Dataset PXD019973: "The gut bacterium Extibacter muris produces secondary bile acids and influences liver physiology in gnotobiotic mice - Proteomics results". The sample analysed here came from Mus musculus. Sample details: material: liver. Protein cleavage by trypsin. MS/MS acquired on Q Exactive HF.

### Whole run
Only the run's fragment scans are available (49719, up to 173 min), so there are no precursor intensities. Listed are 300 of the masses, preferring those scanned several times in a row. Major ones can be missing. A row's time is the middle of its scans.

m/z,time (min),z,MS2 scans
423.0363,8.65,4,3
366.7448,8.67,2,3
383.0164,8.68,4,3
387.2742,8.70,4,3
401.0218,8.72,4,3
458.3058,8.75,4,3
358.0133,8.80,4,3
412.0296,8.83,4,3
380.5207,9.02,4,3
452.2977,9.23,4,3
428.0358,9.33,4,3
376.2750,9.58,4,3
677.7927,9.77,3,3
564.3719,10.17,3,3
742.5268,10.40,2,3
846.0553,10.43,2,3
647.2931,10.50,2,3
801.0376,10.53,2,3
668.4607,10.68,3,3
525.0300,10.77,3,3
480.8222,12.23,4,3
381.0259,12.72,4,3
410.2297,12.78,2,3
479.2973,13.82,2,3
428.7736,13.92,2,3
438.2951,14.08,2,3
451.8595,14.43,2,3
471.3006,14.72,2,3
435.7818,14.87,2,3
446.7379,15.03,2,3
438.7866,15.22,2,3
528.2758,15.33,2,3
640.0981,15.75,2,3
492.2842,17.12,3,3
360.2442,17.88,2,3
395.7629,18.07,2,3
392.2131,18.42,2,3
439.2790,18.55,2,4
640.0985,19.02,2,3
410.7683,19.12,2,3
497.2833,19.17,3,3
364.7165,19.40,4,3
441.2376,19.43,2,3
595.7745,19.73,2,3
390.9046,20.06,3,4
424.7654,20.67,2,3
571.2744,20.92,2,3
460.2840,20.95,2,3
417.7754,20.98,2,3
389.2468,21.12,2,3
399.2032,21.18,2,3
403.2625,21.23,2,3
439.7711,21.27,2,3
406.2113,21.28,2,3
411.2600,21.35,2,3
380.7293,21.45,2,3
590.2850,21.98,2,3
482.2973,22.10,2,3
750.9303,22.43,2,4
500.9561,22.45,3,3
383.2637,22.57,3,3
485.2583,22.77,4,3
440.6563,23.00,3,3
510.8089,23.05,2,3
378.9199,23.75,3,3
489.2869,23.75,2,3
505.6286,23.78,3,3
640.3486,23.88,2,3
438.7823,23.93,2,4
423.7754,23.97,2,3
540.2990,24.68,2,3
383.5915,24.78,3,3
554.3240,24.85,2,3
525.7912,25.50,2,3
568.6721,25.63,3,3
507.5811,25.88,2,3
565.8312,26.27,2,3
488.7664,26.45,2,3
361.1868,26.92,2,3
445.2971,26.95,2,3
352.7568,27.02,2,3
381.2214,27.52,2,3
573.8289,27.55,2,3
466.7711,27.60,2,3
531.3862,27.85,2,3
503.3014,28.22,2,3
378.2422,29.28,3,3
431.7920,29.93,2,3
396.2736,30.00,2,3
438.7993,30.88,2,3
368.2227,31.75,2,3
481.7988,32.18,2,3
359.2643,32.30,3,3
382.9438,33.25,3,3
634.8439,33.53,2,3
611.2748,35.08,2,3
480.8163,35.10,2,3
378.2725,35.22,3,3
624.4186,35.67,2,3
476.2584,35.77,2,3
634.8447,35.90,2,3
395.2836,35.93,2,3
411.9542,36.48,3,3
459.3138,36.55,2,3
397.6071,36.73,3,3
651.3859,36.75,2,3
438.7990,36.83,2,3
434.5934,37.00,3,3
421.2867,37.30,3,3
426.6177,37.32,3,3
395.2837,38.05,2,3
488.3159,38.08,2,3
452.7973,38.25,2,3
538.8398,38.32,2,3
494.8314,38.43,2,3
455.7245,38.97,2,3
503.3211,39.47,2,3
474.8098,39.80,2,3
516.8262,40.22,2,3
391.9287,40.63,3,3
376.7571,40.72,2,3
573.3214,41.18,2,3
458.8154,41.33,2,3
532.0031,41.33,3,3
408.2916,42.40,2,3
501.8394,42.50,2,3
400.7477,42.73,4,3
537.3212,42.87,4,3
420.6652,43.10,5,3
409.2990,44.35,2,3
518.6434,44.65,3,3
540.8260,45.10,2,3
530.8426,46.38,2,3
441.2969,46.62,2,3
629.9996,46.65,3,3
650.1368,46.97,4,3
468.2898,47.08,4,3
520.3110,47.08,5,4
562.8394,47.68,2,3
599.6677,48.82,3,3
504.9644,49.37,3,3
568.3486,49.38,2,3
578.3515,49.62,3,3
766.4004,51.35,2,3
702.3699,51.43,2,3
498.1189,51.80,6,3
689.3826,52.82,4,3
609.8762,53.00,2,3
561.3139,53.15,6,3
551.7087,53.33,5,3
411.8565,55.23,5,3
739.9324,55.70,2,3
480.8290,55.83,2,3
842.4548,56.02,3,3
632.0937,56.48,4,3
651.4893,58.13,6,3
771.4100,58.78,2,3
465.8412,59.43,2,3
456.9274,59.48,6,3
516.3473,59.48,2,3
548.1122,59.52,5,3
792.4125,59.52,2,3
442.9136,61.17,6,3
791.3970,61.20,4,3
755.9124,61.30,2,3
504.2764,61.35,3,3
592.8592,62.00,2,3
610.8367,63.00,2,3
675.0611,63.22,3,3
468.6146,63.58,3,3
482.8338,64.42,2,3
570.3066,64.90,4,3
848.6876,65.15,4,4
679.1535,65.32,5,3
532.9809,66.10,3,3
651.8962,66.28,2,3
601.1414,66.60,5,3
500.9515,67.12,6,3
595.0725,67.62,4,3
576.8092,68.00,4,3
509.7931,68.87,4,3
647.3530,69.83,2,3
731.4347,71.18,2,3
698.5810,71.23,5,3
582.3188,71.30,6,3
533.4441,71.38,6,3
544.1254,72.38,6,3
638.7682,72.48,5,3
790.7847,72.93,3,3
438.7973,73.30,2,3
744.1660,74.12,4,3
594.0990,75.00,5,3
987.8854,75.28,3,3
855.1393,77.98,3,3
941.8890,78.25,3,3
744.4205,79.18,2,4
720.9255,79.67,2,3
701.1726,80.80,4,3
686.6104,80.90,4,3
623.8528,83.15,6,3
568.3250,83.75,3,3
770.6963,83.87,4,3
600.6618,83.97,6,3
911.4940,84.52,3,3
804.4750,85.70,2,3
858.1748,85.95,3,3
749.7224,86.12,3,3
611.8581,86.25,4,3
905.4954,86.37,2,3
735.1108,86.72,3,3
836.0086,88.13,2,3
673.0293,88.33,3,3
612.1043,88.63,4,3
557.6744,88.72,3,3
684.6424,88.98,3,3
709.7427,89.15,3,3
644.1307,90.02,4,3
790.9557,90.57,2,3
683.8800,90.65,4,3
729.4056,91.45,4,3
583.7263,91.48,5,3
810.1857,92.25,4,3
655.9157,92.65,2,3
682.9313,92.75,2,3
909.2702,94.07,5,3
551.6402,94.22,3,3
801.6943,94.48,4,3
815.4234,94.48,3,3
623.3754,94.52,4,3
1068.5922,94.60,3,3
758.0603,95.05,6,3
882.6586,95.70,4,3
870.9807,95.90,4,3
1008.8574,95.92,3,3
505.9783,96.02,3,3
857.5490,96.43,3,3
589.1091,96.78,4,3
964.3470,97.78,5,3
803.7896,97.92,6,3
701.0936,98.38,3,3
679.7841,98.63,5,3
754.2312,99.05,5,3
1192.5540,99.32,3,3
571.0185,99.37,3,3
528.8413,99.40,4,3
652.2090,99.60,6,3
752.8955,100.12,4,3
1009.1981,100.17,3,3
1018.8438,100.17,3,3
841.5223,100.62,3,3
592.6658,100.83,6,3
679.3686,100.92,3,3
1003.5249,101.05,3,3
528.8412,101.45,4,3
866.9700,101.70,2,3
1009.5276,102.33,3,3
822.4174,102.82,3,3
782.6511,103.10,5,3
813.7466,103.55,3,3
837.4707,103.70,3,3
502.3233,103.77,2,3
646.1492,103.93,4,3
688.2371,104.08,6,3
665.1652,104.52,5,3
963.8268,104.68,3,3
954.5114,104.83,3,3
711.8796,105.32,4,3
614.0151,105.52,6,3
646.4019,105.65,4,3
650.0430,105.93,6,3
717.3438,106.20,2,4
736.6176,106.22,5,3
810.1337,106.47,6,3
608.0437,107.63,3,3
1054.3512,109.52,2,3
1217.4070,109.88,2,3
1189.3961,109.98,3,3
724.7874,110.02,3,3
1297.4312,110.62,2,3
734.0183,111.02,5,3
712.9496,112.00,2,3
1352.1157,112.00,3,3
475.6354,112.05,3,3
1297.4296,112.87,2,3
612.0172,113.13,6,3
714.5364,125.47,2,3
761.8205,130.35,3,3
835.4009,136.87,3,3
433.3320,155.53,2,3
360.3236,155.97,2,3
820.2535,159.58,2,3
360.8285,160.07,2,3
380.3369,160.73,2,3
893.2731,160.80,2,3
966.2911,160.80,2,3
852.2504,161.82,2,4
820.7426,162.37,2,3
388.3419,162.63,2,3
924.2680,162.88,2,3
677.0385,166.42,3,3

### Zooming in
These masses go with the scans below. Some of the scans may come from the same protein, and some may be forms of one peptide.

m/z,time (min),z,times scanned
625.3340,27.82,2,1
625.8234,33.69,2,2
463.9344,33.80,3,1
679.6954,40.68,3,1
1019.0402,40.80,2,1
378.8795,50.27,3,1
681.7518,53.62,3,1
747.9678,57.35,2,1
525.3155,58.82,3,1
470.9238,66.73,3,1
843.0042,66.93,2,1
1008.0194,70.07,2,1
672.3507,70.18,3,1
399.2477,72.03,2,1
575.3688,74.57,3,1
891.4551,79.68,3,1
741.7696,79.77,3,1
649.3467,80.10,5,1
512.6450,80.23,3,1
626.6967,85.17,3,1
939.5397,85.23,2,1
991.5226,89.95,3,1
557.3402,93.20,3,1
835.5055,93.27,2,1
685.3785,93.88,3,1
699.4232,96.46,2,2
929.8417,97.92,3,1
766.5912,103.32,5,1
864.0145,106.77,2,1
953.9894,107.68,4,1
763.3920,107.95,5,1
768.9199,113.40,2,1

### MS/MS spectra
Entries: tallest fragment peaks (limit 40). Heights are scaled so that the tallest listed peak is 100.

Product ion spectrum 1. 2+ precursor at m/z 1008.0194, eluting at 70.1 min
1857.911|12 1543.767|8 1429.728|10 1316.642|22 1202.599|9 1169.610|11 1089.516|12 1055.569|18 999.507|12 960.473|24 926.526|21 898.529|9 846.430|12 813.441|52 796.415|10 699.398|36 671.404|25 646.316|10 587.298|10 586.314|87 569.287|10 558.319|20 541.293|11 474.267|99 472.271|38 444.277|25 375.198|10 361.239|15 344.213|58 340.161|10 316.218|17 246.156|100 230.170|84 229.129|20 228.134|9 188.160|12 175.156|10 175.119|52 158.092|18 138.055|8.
Proposed peptide: [TMT6plex]-NQNINLENSLGDVEAR
Chance of being right: 99%
Protein: Keratin, type I cytoskeletal 18 (Krt18, P05784) (or a close relative)
Peak labels: 158.09 is y1-NH3, 175.12 is y1, 228.13 is int(NI), 229.13 is y2-NH3, 230.17 is cleaved tag, 246.16 is y2, 316.22 is a1, 344.21 is b1, 375.20 is y3, 444.28 is a2, 472.27 is b2, 474.27 is y4, 558.32 is a3, 569.29 is b3-NH3, 586.31 is b3, 646.32 is y6, 671.40 is a4, 699.40 is b4, 796.42 is b5-NH3, 813.44 is b5, 846.43 is y8, 898.53 is a6, 926.53 is b6, 960.47 is y9, 999.51 is p-NH3(2+), 1055.57 is b7, 1089.52 is y10, 1169.61 is b8, 1202.60 is y11, 1316.64 is y12, 1429.73 is y13, 1543.77 is y14

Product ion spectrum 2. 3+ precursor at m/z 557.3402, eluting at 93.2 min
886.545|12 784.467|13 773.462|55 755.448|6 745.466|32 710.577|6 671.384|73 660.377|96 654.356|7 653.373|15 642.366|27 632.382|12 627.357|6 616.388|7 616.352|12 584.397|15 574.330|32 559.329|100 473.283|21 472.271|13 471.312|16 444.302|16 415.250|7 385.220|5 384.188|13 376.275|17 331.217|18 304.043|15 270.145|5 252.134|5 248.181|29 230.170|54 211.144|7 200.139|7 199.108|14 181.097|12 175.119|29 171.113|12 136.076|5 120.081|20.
Proposed peptide: [TMT6plex]-TLDTLLLPTANIR
Chance of being right: 99%
Protein: Ras GTPase-activating-like protein IQGAP2 (Iqgap2, Q3UQ44)
Peak labels: 171.11 is int(PT-CO), 175.12 is y1, 181.10 is int(PT-H2O), 199.11 is int(PT), 211.14 is int(LP), 230.17 is cleaved tag, 252.13 is int(PTA-H2O), 270.15 is int(PTA), 331.22 is b1, 384.19 is int(PTAN), 385.22 is y3-NH3, 444.30 is b2, 473.28 is y4, 559.33 is b3, 574.33 is y5, 632.38 is a4, 642.37 is b4-H2O, 653.37 is y6-H2O, 654.36 is y6-NH3, 660.38 is b4, 671.38 is y6, 745.47 is a5, 755.45 is b5-H2O, 773.46 is b5, 784.47 is y7, 886.55 is b6

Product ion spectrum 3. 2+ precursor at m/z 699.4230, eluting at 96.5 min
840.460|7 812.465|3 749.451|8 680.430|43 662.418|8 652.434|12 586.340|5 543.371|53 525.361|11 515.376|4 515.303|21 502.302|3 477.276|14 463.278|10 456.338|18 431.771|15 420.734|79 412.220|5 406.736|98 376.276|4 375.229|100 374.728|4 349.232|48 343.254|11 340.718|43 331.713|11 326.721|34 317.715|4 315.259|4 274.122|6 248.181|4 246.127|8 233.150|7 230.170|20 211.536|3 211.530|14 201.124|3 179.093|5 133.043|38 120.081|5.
Proposed peptide: no reliable match

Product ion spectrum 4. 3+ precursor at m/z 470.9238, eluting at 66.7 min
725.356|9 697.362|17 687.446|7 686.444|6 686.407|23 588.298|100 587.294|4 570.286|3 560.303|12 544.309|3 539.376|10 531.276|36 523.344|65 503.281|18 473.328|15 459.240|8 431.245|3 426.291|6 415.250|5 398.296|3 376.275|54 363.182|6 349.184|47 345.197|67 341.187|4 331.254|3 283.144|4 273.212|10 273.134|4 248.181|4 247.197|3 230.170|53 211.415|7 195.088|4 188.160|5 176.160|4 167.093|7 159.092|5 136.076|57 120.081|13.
Proposed peptide: [TMT6plex]-DWGHYFK[TMT6plex]
Chance of being right: 99%
Protein: Keratin, type I cytoskeletal 18 (Krt18, P05784) (or a close relative)
Peak labels: 120.08 is imm(F), 136.08 is imm(Y), 159.09 is imm(W), 167.09 is int(GH-CO), 195.09 is int(GH), 230.17 is cleaved tag, 345.20 is b1, 363.18 is b4(2+), 376.28 is y1, 503.28 is a2, 523.34 is y2, 531.28 is b2, 560.30 is a3, 570.29 is b3-H2O, 588.30 is b3, 686.41 is y3, 697.36 is a4, 725.36 is b4

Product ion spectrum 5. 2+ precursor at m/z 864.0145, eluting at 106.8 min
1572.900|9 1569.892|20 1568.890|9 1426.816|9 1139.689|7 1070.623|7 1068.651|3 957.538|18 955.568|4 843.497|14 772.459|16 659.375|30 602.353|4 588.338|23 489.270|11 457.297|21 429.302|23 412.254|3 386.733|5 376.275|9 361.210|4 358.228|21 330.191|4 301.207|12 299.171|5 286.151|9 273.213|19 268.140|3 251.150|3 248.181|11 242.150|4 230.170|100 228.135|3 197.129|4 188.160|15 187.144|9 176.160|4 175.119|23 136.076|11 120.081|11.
Proposed peptide: [TMT6plex]-AGVMALANLLQIQR
Chance of being right: 99%
Protein: RNA transcription, translation and transport factor protein (RTRAF, Q9CQE8)
Peak labels: 175.12 is y1, 228.14 is int(NL), 230.17 is cleaved tag, 242.15 is int(LQ), 273.21 is a1, 286.15 is y2-NH3, 299.17 is int(LAN), 301.21 is b1, 358.23 is b2, 412.25 is int(LANL), 429.30 is a3, 457.30 is b3, 588.34 is b4, 659.38 is b5, 772.46 is b6, 843.50 is b7, 955.57 is y8, 957.54 is b8, 1068.65 is y9, 1070.62 is b9, 1139.69 is y10, 1426.82 is y13

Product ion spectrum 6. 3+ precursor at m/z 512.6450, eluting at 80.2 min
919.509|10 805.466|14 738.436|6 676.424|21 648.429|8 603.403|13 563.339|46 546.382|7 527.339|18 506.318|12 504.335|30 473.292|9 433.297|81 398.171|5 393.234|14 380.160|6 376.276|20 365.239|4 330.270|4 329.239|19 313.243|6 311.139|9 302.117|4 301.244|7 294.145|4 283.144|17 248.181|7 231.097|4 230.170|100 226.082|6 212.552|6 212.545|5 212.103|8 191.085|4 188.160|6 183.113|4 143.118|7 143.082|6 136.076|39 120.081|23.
Proposed peptide: [TMT6plex]-YLGIENLAGK[TMT6plex]
Chance of being right: 99%
Protein: Urocanate hydratase (Uroc1, Q8VC12)
Peak labels: 136.08 is imm(Y), 230.17 is cleaved tag, 365.24 is a1, 376.28 is y1, 393.23 is b1, 433.30 is y2, 504.34 is y3, 506.32 is b2, 563.34 is b3, 648.43 is a4, 676.42 is b4, 805.47 is b5, 919.51 is b6

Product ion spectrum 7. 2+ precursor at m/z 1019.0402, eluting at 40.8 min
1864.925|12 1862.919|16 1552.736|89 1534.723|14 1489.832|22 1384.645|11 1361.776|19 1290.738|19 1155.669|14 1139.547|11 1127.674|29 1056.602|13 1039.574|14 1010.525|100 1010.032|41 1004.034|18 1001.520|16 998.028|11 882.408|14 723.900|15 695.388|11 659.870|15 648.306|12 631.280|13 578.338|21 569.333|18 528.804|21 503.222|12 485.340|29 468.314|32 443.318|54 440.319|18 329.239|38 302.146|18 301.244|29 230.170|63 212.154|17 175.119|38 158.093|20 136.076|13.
Proposed peptide: [TMT6plex]-VRPASSAASVYAGAGGSGSR
Chance of being right: 99%
Protein: Keratin, type I cytoskeletal 18 (Krt18, P05784) (or a close relative)
Peak labels: 136.08 is imm(Y), 158.09 is y1-NH3, 175.12 is y1, 230.17 is cleaved tag, 301.24 is a1, 302.15 is y3-NH3, 329.24 is b1, 468.31 is b2-NH3, 485.34 is b2, 503.22 is y6-NH3, 569.33 is b10-H2O(2+), 578.34 is b10(2+), 631.28 is y8-NH3, 648.31 is y8, 659.87 is b11(2+), 695.39 is b12(2+), 723.90 is b13(2+), 882.41 is y10, 1010.03 is p-H2O(2+), 1010.53 is p-NH3(2+), 1039.57 is b9-NH3, 1056.60 is b9, 1127.67 is a10, 1139.55 is y13, 1155.67 is b10, 1384.65 is y16, 1534.72 is y18-H2O, 1552.74 is y18

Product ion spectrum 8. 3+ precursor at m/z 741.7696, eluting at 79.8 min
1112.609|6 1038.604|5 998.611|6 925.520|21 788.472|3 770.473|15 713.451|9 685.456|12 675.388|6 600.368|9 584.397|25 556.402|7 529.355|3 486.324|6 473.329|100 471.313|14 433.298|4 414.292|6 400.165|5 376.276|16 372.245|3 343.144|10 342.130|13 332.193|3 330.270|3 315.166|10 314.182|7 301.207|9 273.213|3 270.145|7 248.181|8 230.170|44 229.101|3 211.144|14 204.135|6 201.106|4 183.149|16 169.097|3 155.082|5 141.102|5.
Proposed peptide: no confident match

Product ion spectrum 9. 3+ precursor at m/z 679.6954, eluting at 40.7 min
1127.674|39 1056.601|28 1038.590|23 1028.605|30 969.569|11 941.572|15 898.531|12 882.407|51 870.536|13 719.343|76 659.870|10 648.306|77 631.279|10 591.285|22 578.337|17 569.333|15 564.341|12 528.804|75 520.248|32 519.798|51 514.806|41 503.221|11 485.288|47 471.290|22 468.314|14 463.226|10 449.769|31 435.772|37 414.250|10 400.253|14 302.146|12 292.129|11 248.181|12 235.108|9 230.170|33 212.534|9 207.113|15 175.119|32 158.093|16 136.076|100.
The same neutral mass as scan 7, in a different charge state and at about the same time. Shared peaks include that scan's b9, b10(2+), b11(2+), y1, y8 and y10.
Proposed peptide: [TMT6plex]-VRPASSAASVYAGAGGSGSR
Chance of being right: 99%
Protein: Keratin, type I cytoskeletal 18 (Krt18, P05784) (or a close relative)
Peak labels: 136.08 is imm(Y), 158.09 is y1-NH3, 175.12 is y1, 207.11 is int(YA-CO), 230.17 is cleaved tag, 235.11 is int(YA), 292.13 is int(YAG), 302.15 is y3-NH3, 414.25 is b6(2+), 449.77 is b7(2+), 463.23 is y5, 468.31 is b2-NH3, 485.29 is b8(2+), 503.22 is y6-NH3, 519.80 is b9-H2O(2+), 520.25 is y6, 528.80 is b9(2+), 569.33 is b10-H2O(2+), 578.34 is b10(2+), 591.29 is y7, 631.28 is y8-NH3, 648.31 is y8, 659.87 is b11(2+), 719.34 is y9, 870.54 is a7, 882.41 is y10, 898.53 is b7, 941.57 is a8, 969.57 is b8, 1028.61 is a9, 1038.59 is b9-H2O, 1056.60 is b9

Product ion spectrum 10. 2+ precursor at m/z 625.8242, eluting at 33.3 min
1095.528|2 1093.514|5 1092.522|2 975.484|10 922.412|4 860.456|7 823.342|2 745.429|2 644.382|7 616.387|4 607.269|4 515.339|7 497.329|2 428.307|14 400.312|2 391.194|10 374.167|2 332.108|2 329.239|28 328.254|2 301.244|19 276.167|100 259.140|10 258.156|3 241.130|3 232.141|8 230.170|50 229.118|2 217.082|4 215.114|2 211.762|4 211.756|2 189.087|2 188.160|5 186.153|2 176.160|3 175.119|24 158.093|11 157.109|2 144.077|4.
Proposed peptide: [TMT6plex]-VVSETN[Deamidated]DTR
Chance of being right: 99%
Protein: Keratin, type I cytoskeletal 18 (Krt18, P05784) (or a close relative)
Peak labels: 157.11 is y1-H2O, 158.09 is y1-NH3, 175.12 is y1, 189.09 is int(SE-CO), 217.08 is int(SE), 230.17 is cleaved tag, 258.16 is y2-H2O, 259.14 is y2-NH3, 276.17 is y2, 301.24 is a1, 329.24 is b1, 332.11 is int(TN[Deamidated]D), 374.17 is y3-NH3, 391.19 is y3, 400.31 is a2, 428.31 is b2, 497.33 is b3-H2O, 515.34 is b3, 607.27 is y5, 616.39 is a4, 644.38 is b4, 745.43 is b5, 823.34 is y7, 860.46 is b6, 922.41 is y8, 975.48 is b7

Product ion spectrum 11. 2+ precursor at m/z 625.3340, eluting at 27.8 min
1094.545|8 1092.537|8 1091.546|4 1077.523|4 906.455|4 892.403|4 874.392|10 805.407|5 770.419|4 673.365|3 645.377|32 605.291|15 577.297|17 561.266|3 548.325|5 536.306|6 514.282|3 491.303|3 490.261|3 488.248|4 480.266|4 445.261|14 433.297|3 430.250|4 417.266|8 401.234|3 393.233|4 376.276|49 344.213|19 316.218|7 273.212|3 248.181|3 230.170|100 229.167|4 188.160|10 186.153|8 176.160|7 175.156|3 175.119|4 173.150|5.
Proposed peptide: [TMT6plex]-NTC[Carbamidomethyl]PGDK[TMT6plex]
Chance of being right: 99%
Protein: Serine hydroxymethyltransferase, cytosolic (Shmt1, P50431)
Peak labels: 230.17 is cleaved tag, 316.22 is a1, 344.21 is b1, 376.28 is y1, 417.27 is a2, 445.26 is b2, 491.30 is y2, 548.33 is y3, 577.30 is a3, 605.29 is b3, 645.38 is y4, 805.41 is y5, 874.39 is b6, 906.46 is y6

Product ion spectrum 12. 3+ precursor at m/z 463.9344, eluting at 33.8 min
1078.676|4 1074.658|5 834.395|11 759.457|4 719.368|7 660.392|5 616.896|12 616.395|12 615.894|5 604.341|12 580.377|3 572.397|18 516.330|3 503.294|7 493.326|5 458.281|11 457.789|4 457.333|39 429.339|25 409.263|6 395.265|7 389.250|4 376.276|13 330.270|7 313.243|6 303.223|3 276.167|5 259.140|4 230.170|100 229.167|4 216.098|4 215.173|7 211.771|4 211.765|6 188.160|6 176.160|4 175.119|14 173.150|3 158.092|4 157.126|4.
Proposed peptide: K[TMT6plex]VVDDTNITR
Chance of being right: 95%
Protein: Keratin, type I cytoskeletal 18 (Krt18, P05784) (or a close relative)
Peak labels: 158.09 is y1-NH3, 175.12 is y1, 230.17 is cleaved tag, 259.14 is y2-NH3, 276.17 is y2, 330.27 is a1, 389.25 is y3, 429.34 is a2, 457.33 is b2, 503.29 is y4, 604.34 is y5, 719.37 is y6, 834.40 is y7

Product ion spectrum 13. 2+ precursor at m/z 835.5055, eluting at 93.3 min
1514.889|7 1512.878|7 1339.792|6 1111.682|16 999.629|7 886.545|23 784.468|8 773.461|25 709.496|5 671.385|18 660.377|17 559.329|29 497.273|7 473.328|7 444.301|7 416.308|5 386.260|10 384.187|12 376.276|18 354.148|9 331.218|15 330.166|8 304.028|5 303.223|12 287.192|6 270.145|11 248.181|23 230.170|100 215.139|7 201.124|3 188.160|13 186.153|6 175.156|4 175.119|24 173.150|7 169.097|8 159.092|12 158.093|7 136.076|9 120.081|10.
Same neutral mass as scan 2, at another charge and at about the same time. Shared peaks include that scan's b2, b3, b4, b5, b6, y1, y6 and y7.
Proposed peptide: [TMT6plex]-TLDTLLLPTANIR
Chance of being right: 99%
Protein: Ras GTPase-activating-like protein IQGAP2 (Iqgap2, Q3UQ44)
Peak labels: 158.09 is y1-NH3, 175.12 is y1, 215.14 is int(TL), 230.17 is cleaved tag, 270.15 is int(PTA), 303.22 is a1, 330.17 is int(LDT), 331.22 is b1, 384.19 is int(PTAN), 416.31 is a2, 444.30 is b2, 497.27 is int(PTANI), 559.33 is b3, 660.38 is b4, 671.39 is y6, 773.46 is b5, 784.47 is y7, 886.55 is b6, 999.63 is b7, 1111.68 is y10, 1339.79 is y12

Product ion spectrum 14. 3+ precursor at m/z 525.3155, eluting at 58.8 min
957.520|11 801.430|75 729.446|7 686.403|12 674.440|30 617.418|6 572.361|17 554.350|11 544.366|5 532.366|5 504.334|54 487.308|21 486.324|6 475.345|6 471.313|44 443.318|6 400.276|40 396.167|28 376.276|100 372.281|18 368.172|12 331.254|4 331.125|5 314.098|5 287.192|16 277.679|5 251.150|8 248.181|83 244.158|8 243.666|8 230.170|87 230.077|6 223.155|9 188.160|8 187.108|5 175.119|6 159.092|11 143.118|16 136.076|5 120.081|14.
Proposed peptide: [TMT6plex]-GIATNDVGIQK[TMT6plex]
Chance of being right: 99%
Protein: Electron transfer flavoprotein-ubiquinone oxidoreductase, mitochondrial (Etfdh, Q921G7)
Peak labels: 230.08 is int(ND), 230.17 is cleaved tag, 244.16 is y2-NH3(2+), 287.19 is b1, 331.13 is int(TND), 372.28 is a2, 376.28 is y1, 400.28 is b2, 443.32 is a3, 471.31 is b3, 486.32 is y2-H2O, 487.31 is y2-NH3, 504.33 is y2, 544.37 is a4, 554.35 is b4-H2O, 572.36 is b4, 617.42 is y3, 674.44 is y4, 686.40 is b5, 801.43 is b6, 957.52 is b8

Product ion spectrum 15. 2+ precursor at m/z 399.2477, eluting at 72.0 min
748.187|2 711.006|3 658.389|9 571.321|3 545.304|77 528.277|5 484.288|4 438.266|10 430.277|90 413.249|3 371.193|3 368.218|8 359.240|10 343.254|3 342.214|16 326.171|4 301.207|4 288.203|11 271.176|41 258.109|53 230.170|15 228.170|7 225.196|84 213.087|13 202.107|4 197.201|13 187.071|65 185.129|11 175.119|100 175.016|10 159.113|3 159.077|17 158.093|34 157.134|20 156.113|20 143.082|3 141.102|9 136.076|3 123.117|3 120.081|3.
Proposed peptide: unknown

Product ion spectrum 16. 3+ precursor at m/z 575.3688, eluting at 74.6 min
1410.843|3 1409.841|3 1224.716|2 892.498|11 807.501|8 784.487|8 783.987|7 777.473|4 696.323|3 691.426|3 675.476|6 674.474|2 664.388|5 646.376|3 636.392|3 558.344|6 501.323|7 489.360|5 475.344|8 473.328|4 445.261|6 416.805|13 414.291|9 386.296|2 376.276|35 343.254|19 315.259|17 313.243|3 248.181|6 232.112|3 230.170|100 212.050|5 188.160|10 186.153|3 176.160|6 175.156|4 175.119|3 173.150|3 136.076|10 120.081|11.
Proposed peptide: [TMT6plex]-LASYLDK[TMT6plex]VK[TMT6plex]
Chance of being right: 99%
Protein: Keratin, type I cytoskeletal 18 (Krt18, P05784) (or a close relative)
Peak labels: 136.08 is imm(Y), 230.17 is cleaved tag, 315.26 is a1, 343.25 is b1, 376.28 is y1, 386.30 is a2, 414.29 is b2, 416.81 is y3(2+), 473.33 is a3, 475.34 is y2, 501.32 is b3, 636.39 is a4, 646.38 is b4-H2O, 664.39 is b4, 691.43 is y8(2+), 777.47 is b5, 892.50 is b6

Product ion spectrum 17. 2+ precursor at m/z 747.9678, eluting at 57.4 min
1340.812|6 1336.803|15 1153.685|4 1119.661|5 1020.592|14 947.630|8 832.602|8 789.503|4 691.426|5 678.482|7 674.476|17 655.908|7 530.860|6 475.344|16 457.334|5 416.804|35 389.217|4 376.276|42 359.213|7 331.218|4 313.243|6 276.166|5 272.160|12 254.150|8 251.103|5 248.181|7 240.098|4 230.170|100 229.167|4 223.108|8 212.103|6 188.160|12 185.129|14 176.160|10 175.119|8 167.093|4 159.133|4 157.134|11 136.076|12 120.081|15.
Compared with scan 16, the neutral mass is about 229.16 Da lighter. Recurring here: that scan's y1, y2 and y8(2+). Moved by the same mass: scan 16's b2 to 185.13, b3 to 272.16.
Proposed peptide: LASYLDK[TMT6plex]VK[TMT6plex]
Chance of being right: 99%
Protein: Keratin, type I cytoskeletal 18 (Krt18, P05784) (or a close relative)
Peak labels: 136.08 is imm(Y), 157.13 is a2, 185.13 is b2, 230.17 is cleaved tag, 254.15 is b3-H2O, 272.16 is b3, 376.28 is y1, 457.33 is y2-H2O, 475.34 is y2, 530.86 is y5(2+), 655.91 is y7(2+), 691.43 is y8(2+), 832.60 is y3, 947.63 is y4, 1020.59 is b7, 1119.66 is b8

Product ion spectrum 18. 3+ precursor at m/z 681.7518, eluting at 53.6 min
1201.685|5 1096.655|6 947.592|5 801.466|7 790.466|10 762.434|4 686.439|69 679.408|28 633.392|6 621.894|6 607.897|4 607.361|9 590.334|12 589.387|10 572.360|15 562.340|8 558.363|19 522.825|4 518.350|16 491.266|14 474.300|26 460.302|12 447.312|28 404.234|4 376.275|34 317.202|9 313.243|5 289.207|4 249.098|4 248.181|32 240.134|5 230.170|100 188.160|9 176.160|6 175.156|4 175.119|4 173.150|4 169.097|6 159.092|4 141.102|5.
Proposed peptide: [TMT6plex]-SSSVK[TMT6plex]PVVDPAAAK[TMT6plex]
Chance of being right: 99%
Protein: Anamorsin (Ciapin1, Q8WTY4)
Peak labels: 141.10 is int(PA-CO), 169.10 is int(PA), 230.17 is cleaved tag, 240.13 is int(PAA), 289.21 is a1, 317.20 is b1, 376.28 is y1, 404.23 is b2, 447.31 is y2, 474.30 is b5(2+), 491.27 is b3, 518.35 is y3, 522.83 is b6(2+), 562.34 is a4, 572.36 is b7(2+), 589.39 is y4, 590.33 is b4, 621.89 is b8(2+), 679.41 is b9(2+), 686.44 is y5, 801.47 is y6, 947.59 is b5, 1096.66 is y9

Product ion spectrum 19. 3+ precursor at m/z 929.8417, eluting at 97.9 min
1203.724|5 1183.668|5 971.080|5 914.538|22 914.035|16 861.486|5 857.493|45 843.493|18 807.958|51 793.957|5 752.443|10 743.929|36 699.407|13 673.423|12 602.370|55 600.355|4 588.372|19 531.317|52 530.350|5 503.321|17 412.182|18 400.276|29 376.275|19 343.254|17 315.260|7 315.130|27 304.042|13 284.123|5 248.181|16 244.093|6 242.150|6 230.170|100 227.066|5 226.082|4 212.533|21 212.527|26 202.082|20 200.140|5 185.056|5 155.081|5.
Proposed peptide: [TMT6plex]-LGMPAFK[TMT6plex]PGEQVLLSNSNLQDA
Chance of being right: 90%
Protein: Anamorsin (Ciapin1, Q8WTY4)
Peak labels: 155.08 is int(PG), 202.08 is int(SN), 230.17 is cleaved tag, 242.15 is int(LQ), 244.09 is int(QD), 284.12 is int(PGE), 315.13 is y3-H2O, 315.26 is a1, 343.25 is b1, 400.28 is b2, 412.18 is int(PGEQ), 503.32 is a3, 531.32 is b3, 602.37 is b7(2+), 673.42 is int(PAFK[TMT6plex]), 699.41 is b5, 743.93 is b10(2+), 807.96 is b11(2+), 857.49 is b12(2+), 914.04 is b13(2+), 914.54 is b13(2+) isotope, 1203.72 is b7

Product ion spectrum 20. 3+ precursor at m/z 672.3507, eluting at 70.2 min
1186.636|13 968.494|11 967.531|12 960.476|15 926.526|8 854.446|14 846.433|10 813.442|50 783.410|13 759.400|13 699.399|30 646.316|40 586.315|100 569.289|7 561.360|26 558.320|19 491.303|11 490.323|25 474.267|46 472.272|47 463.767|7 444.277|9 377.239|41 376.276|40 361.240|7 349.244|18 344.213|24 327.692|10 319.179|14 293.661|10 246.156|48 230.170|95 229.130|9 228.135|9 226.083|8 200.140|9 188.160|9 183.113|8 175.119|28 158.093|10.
Same neutral mass as scan 1, at another charge and at about the same time. Shared peaks include that scan's b5, b6, y1, y2, y4, y6, y8 and y9.
Proposed peptide: [TMT6plex]-NQNINLENSLGDVEAR
Chance of being right: 99%
Protein: Keratin, type I cytoskeletal 18 (Krt18, P05784) (or a close relative)
Peak labels: 158.09 is y1-NH3, 175.12 is y1, 200.14 is int(NI-CO), 228.14 is int(NI), 229.13 is y2-NH3, 230.17 is cleaved tag, 246.16 is y2, 344.21 is b1, 444.28 is a2, 472.27 is b2, 474.27 is y4, 558.32 is a3, 569.29 is b3-NH3, 586.32 is b3, 646.32 is y6, 699.40 is b4, 759.40 is y7, 813.44 is b5, 846.43 is y8, 926.53 is b6, 960.48 is y9

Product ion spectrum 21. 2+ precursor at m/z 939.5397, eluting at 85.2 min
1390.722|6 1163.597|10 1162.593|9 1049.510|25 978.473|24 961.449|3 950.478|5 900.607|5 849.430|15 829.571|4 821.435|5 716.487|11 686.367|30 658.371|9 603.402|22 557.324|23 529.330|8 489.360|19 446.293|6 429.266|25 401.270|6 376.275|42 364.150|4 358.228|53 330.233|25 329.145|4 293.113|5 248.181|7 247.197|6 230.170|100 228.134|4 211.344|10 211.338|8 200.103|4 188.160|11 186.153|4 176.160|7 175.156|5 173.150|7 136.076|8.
Proposed peptide: [TMT6plex]-QAQEYEALLNIK[TMT6plex]
Chance of being right: 99%
Protein: Keratin, type I cytoskeletal 18 (Krt18, P05784) (or a close relative)
Peak labels: 136.08 is imm(Y), 200.10 is int(AQ), 228.13 is int(LN), 230.17 is cleaved tag, 293.11 is int(EY), 329.15 is int(AQE), 330.23 is a1, 358.23 is b1, 364.15 is int(YEA), 376.28 is y1, 401.27 is a2, 429.27 is b2, 489.36 is y2, 529.33 is a3, 557.32 is b3, 603.40 is y3, 658.37 is a4, 686.37 is b4, 716.49 is y4, 821.44 is a5, 829.57 is y5, 849.43 is b5, 900.61 is y6, 950.48 is a6, 961.45 is b6-NH3, 978.47 is b6, 1049.51 is b7, 1162.59 is b8, 1163.60 is b8 isotope

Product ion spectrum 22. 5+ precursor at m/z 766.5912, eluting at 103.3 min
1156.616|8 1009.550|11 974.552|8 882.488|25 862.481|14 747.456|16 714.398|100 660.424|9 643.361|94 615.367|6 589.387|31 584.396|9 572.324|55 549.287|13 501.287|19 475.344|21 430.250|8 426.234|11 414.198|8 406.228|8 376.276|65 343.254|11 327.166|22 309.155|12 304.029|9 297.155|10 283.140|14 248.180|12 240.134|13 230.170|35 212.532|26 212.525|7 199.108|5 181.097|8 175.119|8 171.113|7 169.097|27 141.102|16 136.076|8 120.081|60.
Proposed peptide: [TMT6plex]-AEAAAAPAPAAGP[Oxidation]GQMSFTFASPTQVFFDSANVK[TMT6plex]
Chance of being right: 60%
Runners-up: [TMT6plex]-AEAAAAPAPAAGPGQM[Oxidation]SFTFASPTQVFFDSANVK[TMT6plex] [20%]
The peaks do not settle the modification site.
Protein: ATP synthase F(1) complex subunit delta, mitochondrial (Atp5f1d, Q9D3D9), if the peptide is right
Peak labels for the leading candidate: 120.08 is imm(F), 141.10 is int(AP-CO), 169.10 is int(AP), 171.11 is int(PT-CO), 181.10 is int(PT-H2O), 199.11 is int(PT), 230.17 is cleaved tag, 240.13 is int(AAP), 297.16 is int(PAAG), 309.16 is int(PTQ-H2O), 327.17 is int(PTQ), 376.28 is y1, 414.20 is int(SPTQ), 426.23 is int(PTQV), 430.25 is b2, 475.34 is y2, 501.29 is b3, 572.32 is b4, 589.39 is y3, 615.37 is a5, 643.36 is b5, 660.42 is y4, 714.40 is b6, 747.46 is y5, 862.48 is y6, 882.49 is b8, 1009.55 is y7, 1156.62 is y8

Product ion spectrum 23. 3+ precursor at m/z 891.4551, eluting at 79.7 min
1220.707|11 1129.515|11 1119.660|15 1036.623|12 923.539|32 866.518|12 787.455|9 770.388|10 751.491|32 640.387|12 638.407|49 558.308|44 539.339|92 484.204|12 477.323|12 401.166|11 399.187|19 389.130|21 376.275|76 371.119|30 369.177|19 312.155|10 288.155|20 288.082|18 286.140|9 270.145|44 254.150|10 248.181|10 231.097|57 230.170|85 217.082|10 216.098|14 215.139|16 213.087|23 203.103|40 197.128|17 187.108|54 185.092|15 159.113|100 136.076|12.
Proposed peptide: [TMT6plex]-NVDPDC[Carbamidomethyl]AQHYQDVLFYTK[TMT6plex] as its M+1 isotope
Chance of being right: 80%
Protein: a variant or close relative of Ras GTPase-activating-like protein IQGAP2 (Iqgap2, Q3UQ44), if the peptide is right
Peak labels: 136.08 is imm(Y), 230.17 is cleaved tag, 376.28 is y1, 477.32 is y2, 558.31 is b3, 640.39 is y3, 770.39 is b5, 787.46 is y4, 1129.52 is b8

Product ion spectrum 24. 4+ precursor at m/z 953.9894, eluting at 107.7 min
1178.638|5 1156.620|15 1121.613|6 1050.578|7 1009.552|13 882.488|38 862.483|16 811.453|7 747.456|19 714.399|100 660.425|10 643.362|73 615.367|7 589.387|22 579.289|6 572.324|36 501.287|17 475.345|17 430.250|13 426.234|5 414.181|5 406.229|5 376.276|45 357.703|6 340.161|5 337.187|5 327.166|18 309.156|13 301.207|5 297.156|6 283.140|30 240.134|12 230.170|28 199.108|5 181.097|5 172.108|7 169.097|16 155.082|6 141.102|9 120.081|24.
Proposed peptide: [TMT6plex]-AEAAAAPAPAAGPGQMSFTFASPTQVFFDSANVK[TMT6plex]
Chance of being right: 99%
Protein: ATP synthase F(1) complex subunit delta, mitochondrial (Atp5f1d, Q9D3D9)
Peak labels: 120.08 is imm(F), 141.10 is int(AP-CO), 155.08 is int(GP), 169.10 is int(AP), 181.10 is int(PT-H2O), 199.11 is int(PT), 230.17 is cleaved tag, 240.13 is int(AAP), 283.14 is int(PGQ), 297.16 is int(PAAG), 301.21 is b1, 309.16 is int(PTQ-H2O), 327.17 is int(PTQ), 337.19 is int(APAP), 340.16 is int(GPGQ), 376.28 is y1, 414.18 is int(PGQM), 426.23 is int(PTQV), 430.25 is b2, 475.35 is y2, 501.29 is b3, 572.32 is b4, 589.39 is y3, 615.37 is a5, 643.36 is b5, 660.43 is y4, 714.40 is b6, 747.46 is y5, 811.45 is b7, 862.48 is y6, 882.49 is b8, 1009.55 is y7, 1050.58 is b10, 1121.61 is b11, 1156.62 is y8, 1178.64 is b12

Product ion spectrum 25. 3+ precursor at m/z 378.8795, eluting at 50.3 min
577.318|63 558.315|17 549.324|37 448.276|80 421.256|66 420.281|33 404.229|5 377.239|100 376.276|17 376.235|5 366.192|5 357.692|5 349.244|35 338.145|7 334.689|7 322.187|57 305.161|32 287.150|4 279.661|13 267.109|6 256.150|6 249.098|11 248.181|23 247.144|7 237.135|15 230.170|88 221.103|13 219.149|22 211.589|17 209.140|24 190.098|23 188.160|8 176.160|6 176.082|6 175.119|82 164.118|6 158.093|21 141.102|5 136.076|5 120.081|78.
Proposed peptide: [TMT6plex]-FAEHVFR
Chance of being right: 99%
Protein: Hippocalcin-like protein 1 (Hpcal1, P62748) (or a close relative)
Peak labels: 120.08 is imm(F), 158.09 is y1-NH3, 175.12 is y1, 209.14 is int(HV-CO), 219.15 is int(VF-CO), 230.17 is cleaved tag, 237.14 is int(HV), 247.14 is int(VF), 249.10 is int(EH-H2O), 267.11 is int(EH), 279.66 is y4(2+), 305.16 is y2-NH3, 322.19 is y2, 338.15 is int(AEH), 349.24 is a1, 357.69 is b4(2+), 377.24 is b1, 404.23 is y3-NH3, 420.28 is a2, 421.26 is y3, 448.28 is b2, 549.32 is a3, 558.32 is y4, 577.32 is b3

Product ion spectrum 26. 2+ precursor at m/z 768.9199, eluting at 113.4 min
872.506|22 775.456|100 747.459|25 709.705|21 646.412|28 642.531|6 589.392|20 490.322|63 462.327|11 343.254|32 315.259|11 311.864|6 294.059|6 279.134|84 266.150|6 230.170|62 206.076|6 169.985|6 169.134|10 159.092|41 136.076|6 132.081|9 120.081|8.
Proposed peptide: [TMT6plex]-LFVGEPVWTPY
Chance of being right: 99%
Protein: Acireductone dioxygenase (Adi1, Q99JT9)
Peak labels: 120.08 is imm(F), 136.08 is imm(Y), 159.09 is imm(W), 230.17 is cleaved tag, 279.13 is y2, 315.26 is a1, 343.25 is b1, 462.33 is a2, 490.32 is b2, 589.39 is b3, 646.41 is b4, 747.46 is a5, 775.46 is b5, 872.51 is b6

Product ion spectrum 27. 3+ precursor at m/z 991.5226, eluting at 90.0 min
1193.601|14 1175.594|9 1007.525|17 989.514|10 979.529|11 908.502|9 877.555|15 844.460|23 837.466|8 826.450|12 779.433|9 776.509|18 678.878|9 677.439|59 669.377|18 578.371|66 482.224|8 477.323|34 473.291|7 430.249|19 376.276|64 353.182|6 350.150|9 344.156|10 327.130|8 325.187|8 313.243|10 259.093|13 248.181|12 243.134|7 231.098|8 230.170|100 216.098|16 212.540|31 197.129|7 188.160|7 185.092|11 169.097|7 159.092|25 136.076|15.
Proposed peptide: EELDK[TMT6plex]YWSQQIEESTTVVTTK[TMT6plex]
Chance of being right: 99%
Protein: Keratin, type I cytoskeletal 18 (Krt18, P05784) (or a close relative)
Peak labels: 136.08 is imm(Y), 159.09 is imm(W), 216.10 is int(SQ), 230.17 is cleaved tag, 231.10 is a2, 243.13 is int(EL), 259.09 is b2, 344.16 is int(SQQ), 350.15 is int(YW), 376.28 is y1, 473.29 is int(DK[TMT6plex]), 477.32 is y2, 578.37 is y3, 677.44 is y4, 776.51 is y5, 826.45 is b5-H2O, 844.46 is b5, 877.56 is y6, 979.53 is a6, 989.51 is b6-H2O, 1007.53 is b6, 1175.59 is b7-H2O, 1193.60 is b7

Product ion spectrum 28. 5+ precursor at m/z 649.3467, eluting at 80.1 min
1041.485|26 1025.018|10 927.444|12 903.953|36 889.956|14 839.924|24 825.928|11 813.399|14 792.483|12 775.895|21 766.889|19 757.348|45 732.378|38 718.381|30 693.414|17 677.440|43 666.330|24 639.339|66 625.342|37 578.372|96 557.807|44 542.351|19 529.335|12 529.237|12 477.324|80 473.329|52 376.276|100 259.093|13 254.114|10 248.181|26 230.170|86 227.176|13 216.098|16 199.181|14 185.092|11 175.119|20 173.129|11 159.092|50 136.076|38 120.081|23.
Compared with scan 27, the neutral mass is about 270.15 Da heavier. The peaks in common include that scan's y1, y2, y3 and y4. Shifted by that mass: scan 27's b2 to 529.24 (b4 here).
Proposed peptide: NREELDK[TMT6plex]YWSQQIEESTTVVTTK[TMT6plex]
Chance of being right: 99%
Protein: Keratin, type I cytoskeletal 18 (Krt18, P05784) (or a close relative)
Peak labels: 136.08 is imm(Y), 159.09 is imm(W), 216.10 is int(SQ), 230.17 is cleaved tag, 259.09 is int(EE), 376.28 is y1, 477.32 is y2, 529.24 is b4, 557.81 is b7(2+), 578.37 is y3, 639.34 is b8(2+), 677.44 is y4, 732.38 is b9(2+), 757.35 is b6, 766.89 is b10-H2O(2+), 775.90 is b10(2+), 839.92 is b11(2+), 903.95 is b12(2+), 1025.02 is b14(2+)

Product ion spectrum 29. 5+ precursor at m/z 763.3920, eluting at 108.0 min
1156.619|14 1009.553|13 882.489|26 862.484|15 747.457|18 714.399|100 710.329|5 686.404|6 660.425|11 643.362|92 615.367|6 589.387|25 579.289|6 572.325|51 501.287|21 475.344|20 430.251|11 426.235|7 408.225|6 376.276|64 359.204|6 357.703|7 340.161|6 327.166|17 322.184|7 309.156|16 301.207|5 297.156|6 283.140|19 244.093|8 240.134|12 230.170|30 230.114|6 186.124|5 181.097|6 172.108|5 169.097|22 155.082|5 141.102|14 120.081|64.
The same neutral mass as scan 24, in a different charge state and at about the same time. Recurring here: that scan's y1, y2, y3, y4, y5, y6, y7 and y8.
Proposed peptide: [TMT6plex]-AEAAAAPAPAAGPGQMSFTFASPTQVFFDSANVK[TMT6plex]
Chance of being right: 90%
Protein: ATP synthase F(1) complex subunit delta, mitochondrial (Atp5f1d, Q9D3D9)
Peak labels: 120.08 is imm(F), 141.10 is int(AP-CO), 155.08 is int(GP), 169.10 is int(AP), 230.11 is int(TQ), 230.17 is cleaved tag, 240.13 is int(AAP), 283.14 is int(PGQ), 297.16 is int(PAAG), 301.21 is b1, 309.16 is int(PTQ-H2O), 327.17 is int(PTQ), 340.16 is int(GPGQ), 376.28 is y1, 408.23 is int(PAPAA), 426.24 is int(PTQV), 430.25 is b2, 475.34 is y2, 501.29 is b3, 572.33 is b4, 589.39 is y3, 615.37 is a5, 643.36 is b5, 660.43 is y4, 686.40 is a6, 714.40 is b6, 747.46 is y5, 862.48 is y6, 882.49 is b8, 1009.55 is y7, 1156.62 is y8

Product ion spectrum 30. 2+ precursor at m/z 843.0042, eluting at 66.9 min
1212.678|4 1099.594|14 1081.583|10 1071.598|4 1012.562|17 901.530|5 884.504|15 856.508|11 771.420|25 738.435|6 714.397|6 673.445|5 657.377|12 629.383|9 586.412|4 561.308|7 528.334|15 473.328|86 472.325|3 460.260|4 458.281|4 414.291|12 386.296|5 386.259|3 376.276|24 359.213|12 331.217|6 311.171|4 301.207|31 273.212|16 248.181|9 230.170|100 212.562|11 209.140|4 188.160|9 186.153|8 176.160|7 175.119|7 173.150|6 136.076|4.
Proposed peptide: [TMT6plex]-ALNEGGLQSIPK[TMT6plex]
Chance of being right: 99%
Protein: Electron transfer flavoprotein-ubiquinone oxidoreductase, mitochondrial (Etfdh, Q921G7)
Peak labels: 230.17 is cleaved tag, 273.21 is a1, 301.21 is b1, 376.28 is y1, 386.30 is a2, 414.29 is b2, 473.33 is y2, 528.33 is b3, 586.41 is y3, 629.38 is a4, 657.38 is b4, 673.45 is y4, 714.40 is b5, 771.42 is b6, 856.51 is a7, 884.50 is b7, 1012.56 is b8, 1071.60 is a9, 1081.58 is b9-H2O, 1099.59 is b9, 1212.68 is b10

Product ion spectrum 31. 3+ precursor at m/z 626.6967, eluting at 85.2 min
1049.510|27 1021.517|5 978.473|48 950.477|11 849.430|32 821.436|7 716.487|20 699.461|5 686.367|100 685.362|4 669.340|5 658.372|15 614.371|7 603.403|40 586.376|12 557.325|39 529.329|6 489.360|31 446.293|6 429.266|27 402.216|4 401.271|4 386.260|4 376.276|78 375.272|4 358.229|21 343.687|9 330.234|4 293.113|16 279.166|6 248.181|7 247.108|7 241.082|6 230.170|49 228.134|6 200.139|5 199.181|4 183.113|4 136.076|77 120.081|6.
The same neutral mass as scan 21, in a different charge state and at about the same time. Recurring here: scan 21's b4, b5, b6, b7, y1, y2, y3 and y4.
Proposed peptide: [TMT6plex]-QAQEYEALLNIK[TMT6plex]
Chance of being right: 99%
Protein: Keratin, type I cytoskeletal 18 (Krt18, P05784) (or a close relative)
Peak labels: 136.08 is imm(Y), 200.14 is int(LN-CO), 228.13 is int(LN), 230.17 is cleaved tag, 293.11 is int(EY), 330.23 is a1, 358.23 is b1, 376.28 is y1, 401.27 is a2, 429.27 is b2, 489.36 is y2, 529.33 is a3, 557.33 is b3, 586.38 is y3-NH3, 603.40 is y3, 658.37 is a4, 669.34 is b4-NH3, 686.37 is b4, 699.46 is y4-NH3, 716.49 is y4, 821.44 is a5, 849.43 is b5, 950.48 is a6, 978.47 is b6, 1021.52 is a7, 1049.51 is b7

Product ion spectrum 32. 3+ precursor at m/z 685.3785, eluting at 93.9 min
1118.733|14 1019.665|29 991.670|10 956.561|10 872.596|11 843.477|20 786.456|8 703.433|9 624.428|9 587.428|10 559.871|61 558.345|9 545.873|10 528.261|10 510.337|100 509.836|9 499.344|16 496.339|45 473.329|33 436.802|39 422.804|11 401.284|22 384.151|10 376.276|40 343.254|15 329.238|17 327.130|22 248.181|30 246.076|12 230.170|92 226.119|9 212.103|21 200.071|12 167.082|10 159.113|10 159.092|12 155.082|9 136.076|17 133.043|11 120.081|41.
Proposed peptide: [TMT6plex]-K[TMT6plex]ITAFVPNDGC[Carbamidomethyl]LNF
Chance of being right: 55%
Protein: Small ribosomal subunit protein uS12 (Rps23, P62267), if the peptide is right
Peak labels: 120.08 is imm(F), 133.04 is imm(C(cam)), 230.17 is cleaved tag, 327.13 is int(PND), 384.15 is int(PNDG), 401.28 is b3(2+), 436.80 is b4(2+), 510.34 is b5(2+), 559.87 is b6(2+), 587.43 is b1, 872.60 is b4, 991.67 is a5, 1019.67 is b5, 1118.73 is b6

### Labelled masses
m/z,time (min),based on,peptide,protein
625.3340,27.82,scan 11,[TMT6plex]-NTC[Carbamidomethyl]PGDK[TMT6plex],Shmt1
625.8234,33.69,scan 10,[TMT6plex]-VVSETN[Deamidated]DTR,Krt18 (or a close relative)
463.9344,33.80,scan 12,K[TMT6plex]VVDDTNITR,Krt18 (or a close relative)
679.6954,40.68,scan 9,[TMT6plex]-VRPASSAASVYAGAGGSGSR,Krt18 (or a close relative)
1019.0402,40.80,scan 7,[TMT6plex]-VRPASSAASVYAGAGGSGSR,Krt18 (or a close relative)
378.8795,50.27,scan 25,[TMT6plex]-FAEHVFR,Hpcal1 (or a close relative)
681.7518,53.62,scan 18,[TMT6plex]-SSSVK[TMT6plex]PVVDPAAAK[TMT6plex],Ciapin1
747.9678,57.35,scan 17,LASYLDK[TMT6plex]VK[TMT6plex],Krt18 (or a close relative)
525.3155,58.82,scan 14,[TMT6plex]-GIATNDVGIQK[TMT6plex],Etfdh
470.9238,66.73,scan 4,[TMT6plex]-DWGHYFK[TMT6plex],Krt18 (or a close relative)
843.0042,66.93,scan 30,[TMT6plex]-ALNEGGLQSIPK[TMT6plex],Etfdh
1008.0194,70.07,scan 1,[TMT6plex]-NQNINLENSLGDVEAR,Krt18 (or a close relative)
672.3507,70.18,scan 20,[TMT6plex]-NQNINLENSLGDVEAR,Krt18 (or a close relative)
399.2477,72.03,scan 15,unassigned,-
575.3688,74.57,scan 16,[TMT6plex]-LASYLDK[TMT6plex]VK[TMT6plex],Krt18 (or a close relative)
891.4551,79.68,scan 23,[TMT6plex]-NVDPDC[Carbamidomethyl]AQHYQDVLFYTK[TMT6plex] as its M+1 isotope (uncertain),"a variant or close relative of Iqgap2, if the peptide is right"
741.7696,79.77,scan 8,unassigned,-
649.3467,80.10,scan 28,NREELDK[TMT6plex]YWSQQIEESTTVVTTK[TMT6plex],Krt18 (or a close relative)
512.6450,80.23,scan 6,[TMT6plex]-YLGIENLAGK[TMT6plex],Uroc1
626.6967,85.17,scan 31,[TMT6plex]-QAQEYEALLNIK[TMT6plex],Krt18 (or a close relative)
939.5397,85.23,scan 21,[TMT6plex]-QAQEYEALLNIK[TMT6plex],Krt18 (or a close relative)
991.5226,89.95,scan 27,EELDK[TMT6plex]YWSQQIEESTTVVTTK[TMT6plex],Krt18 (or a close relative)
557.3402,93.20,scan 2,[TMT6plex]-TLDTLLLPTANIR,Iqgap2
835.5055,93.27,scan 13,[TMT6plex]-TLDTLLLPTANIR,Iqgap2
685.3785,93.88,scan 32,[TMT6plex]-K[TMT6plex]ITAFVPNDGC[Carbamidomethyl]LNF (uncertain),"Rps23, if the peptide is right"
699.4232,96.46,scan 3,unassigned,-
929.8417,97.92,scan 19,[TMT6plex]-LGMPAFK[TMT6plex]PGEQVLLSNSNLQDA,Ciapin1
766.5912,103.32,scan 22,[TMT6plex]-AEAAAAPAPAAGP[Oxidation]GQMSFTFASPTQVFFDSANVK[TMT6plex] (uncertain),"Atp5f1d, if the peptide is right"
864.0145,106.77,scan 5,[TMT6plex]-AGVMALANLLQIQR,RTRAF
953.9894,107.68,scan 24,[TMT6plex]-AEAAAAPAPAAGPGQMSFTFASPTQVFFDSANVK[TMT6plex],Atp5f1d
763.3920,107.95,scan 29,[TMT6plex]-AEAAAAPAPAAGPGQMSFTFASPTQVFFDSANVK[TMT6plex],Atp5f1d
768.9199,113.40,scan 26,[TMT6plex]-LFVGEPVWTPY,Adi1

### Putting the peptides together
- Scans 1, 4, 7, 9, 10, 12, 16, 17, 20, 21, 27, 28 and 31: 9 peptides of Keratin, type I cytoskeletal 18 (Krt18, P05784). These scans cover residues 27-46, 83-91, 118-124, 180-189, 256-278, 308-323, 352-363 and 411-419 of its 423 residues.
- Scans 14 and 30: 2 peptides of Electron transfer flavoprotein-ubiquinone oxidoreductase, mitochondrial (Etfdh, Q921G7). These scans cover residues 212-222 and 364-375 of its 616 residues.
- Scans 18 and 19: 2 peptides of Anamorsin (Ciapin1, Q8WTY4). These scans cover residues 181-194 and 288-309 of its 309 residues.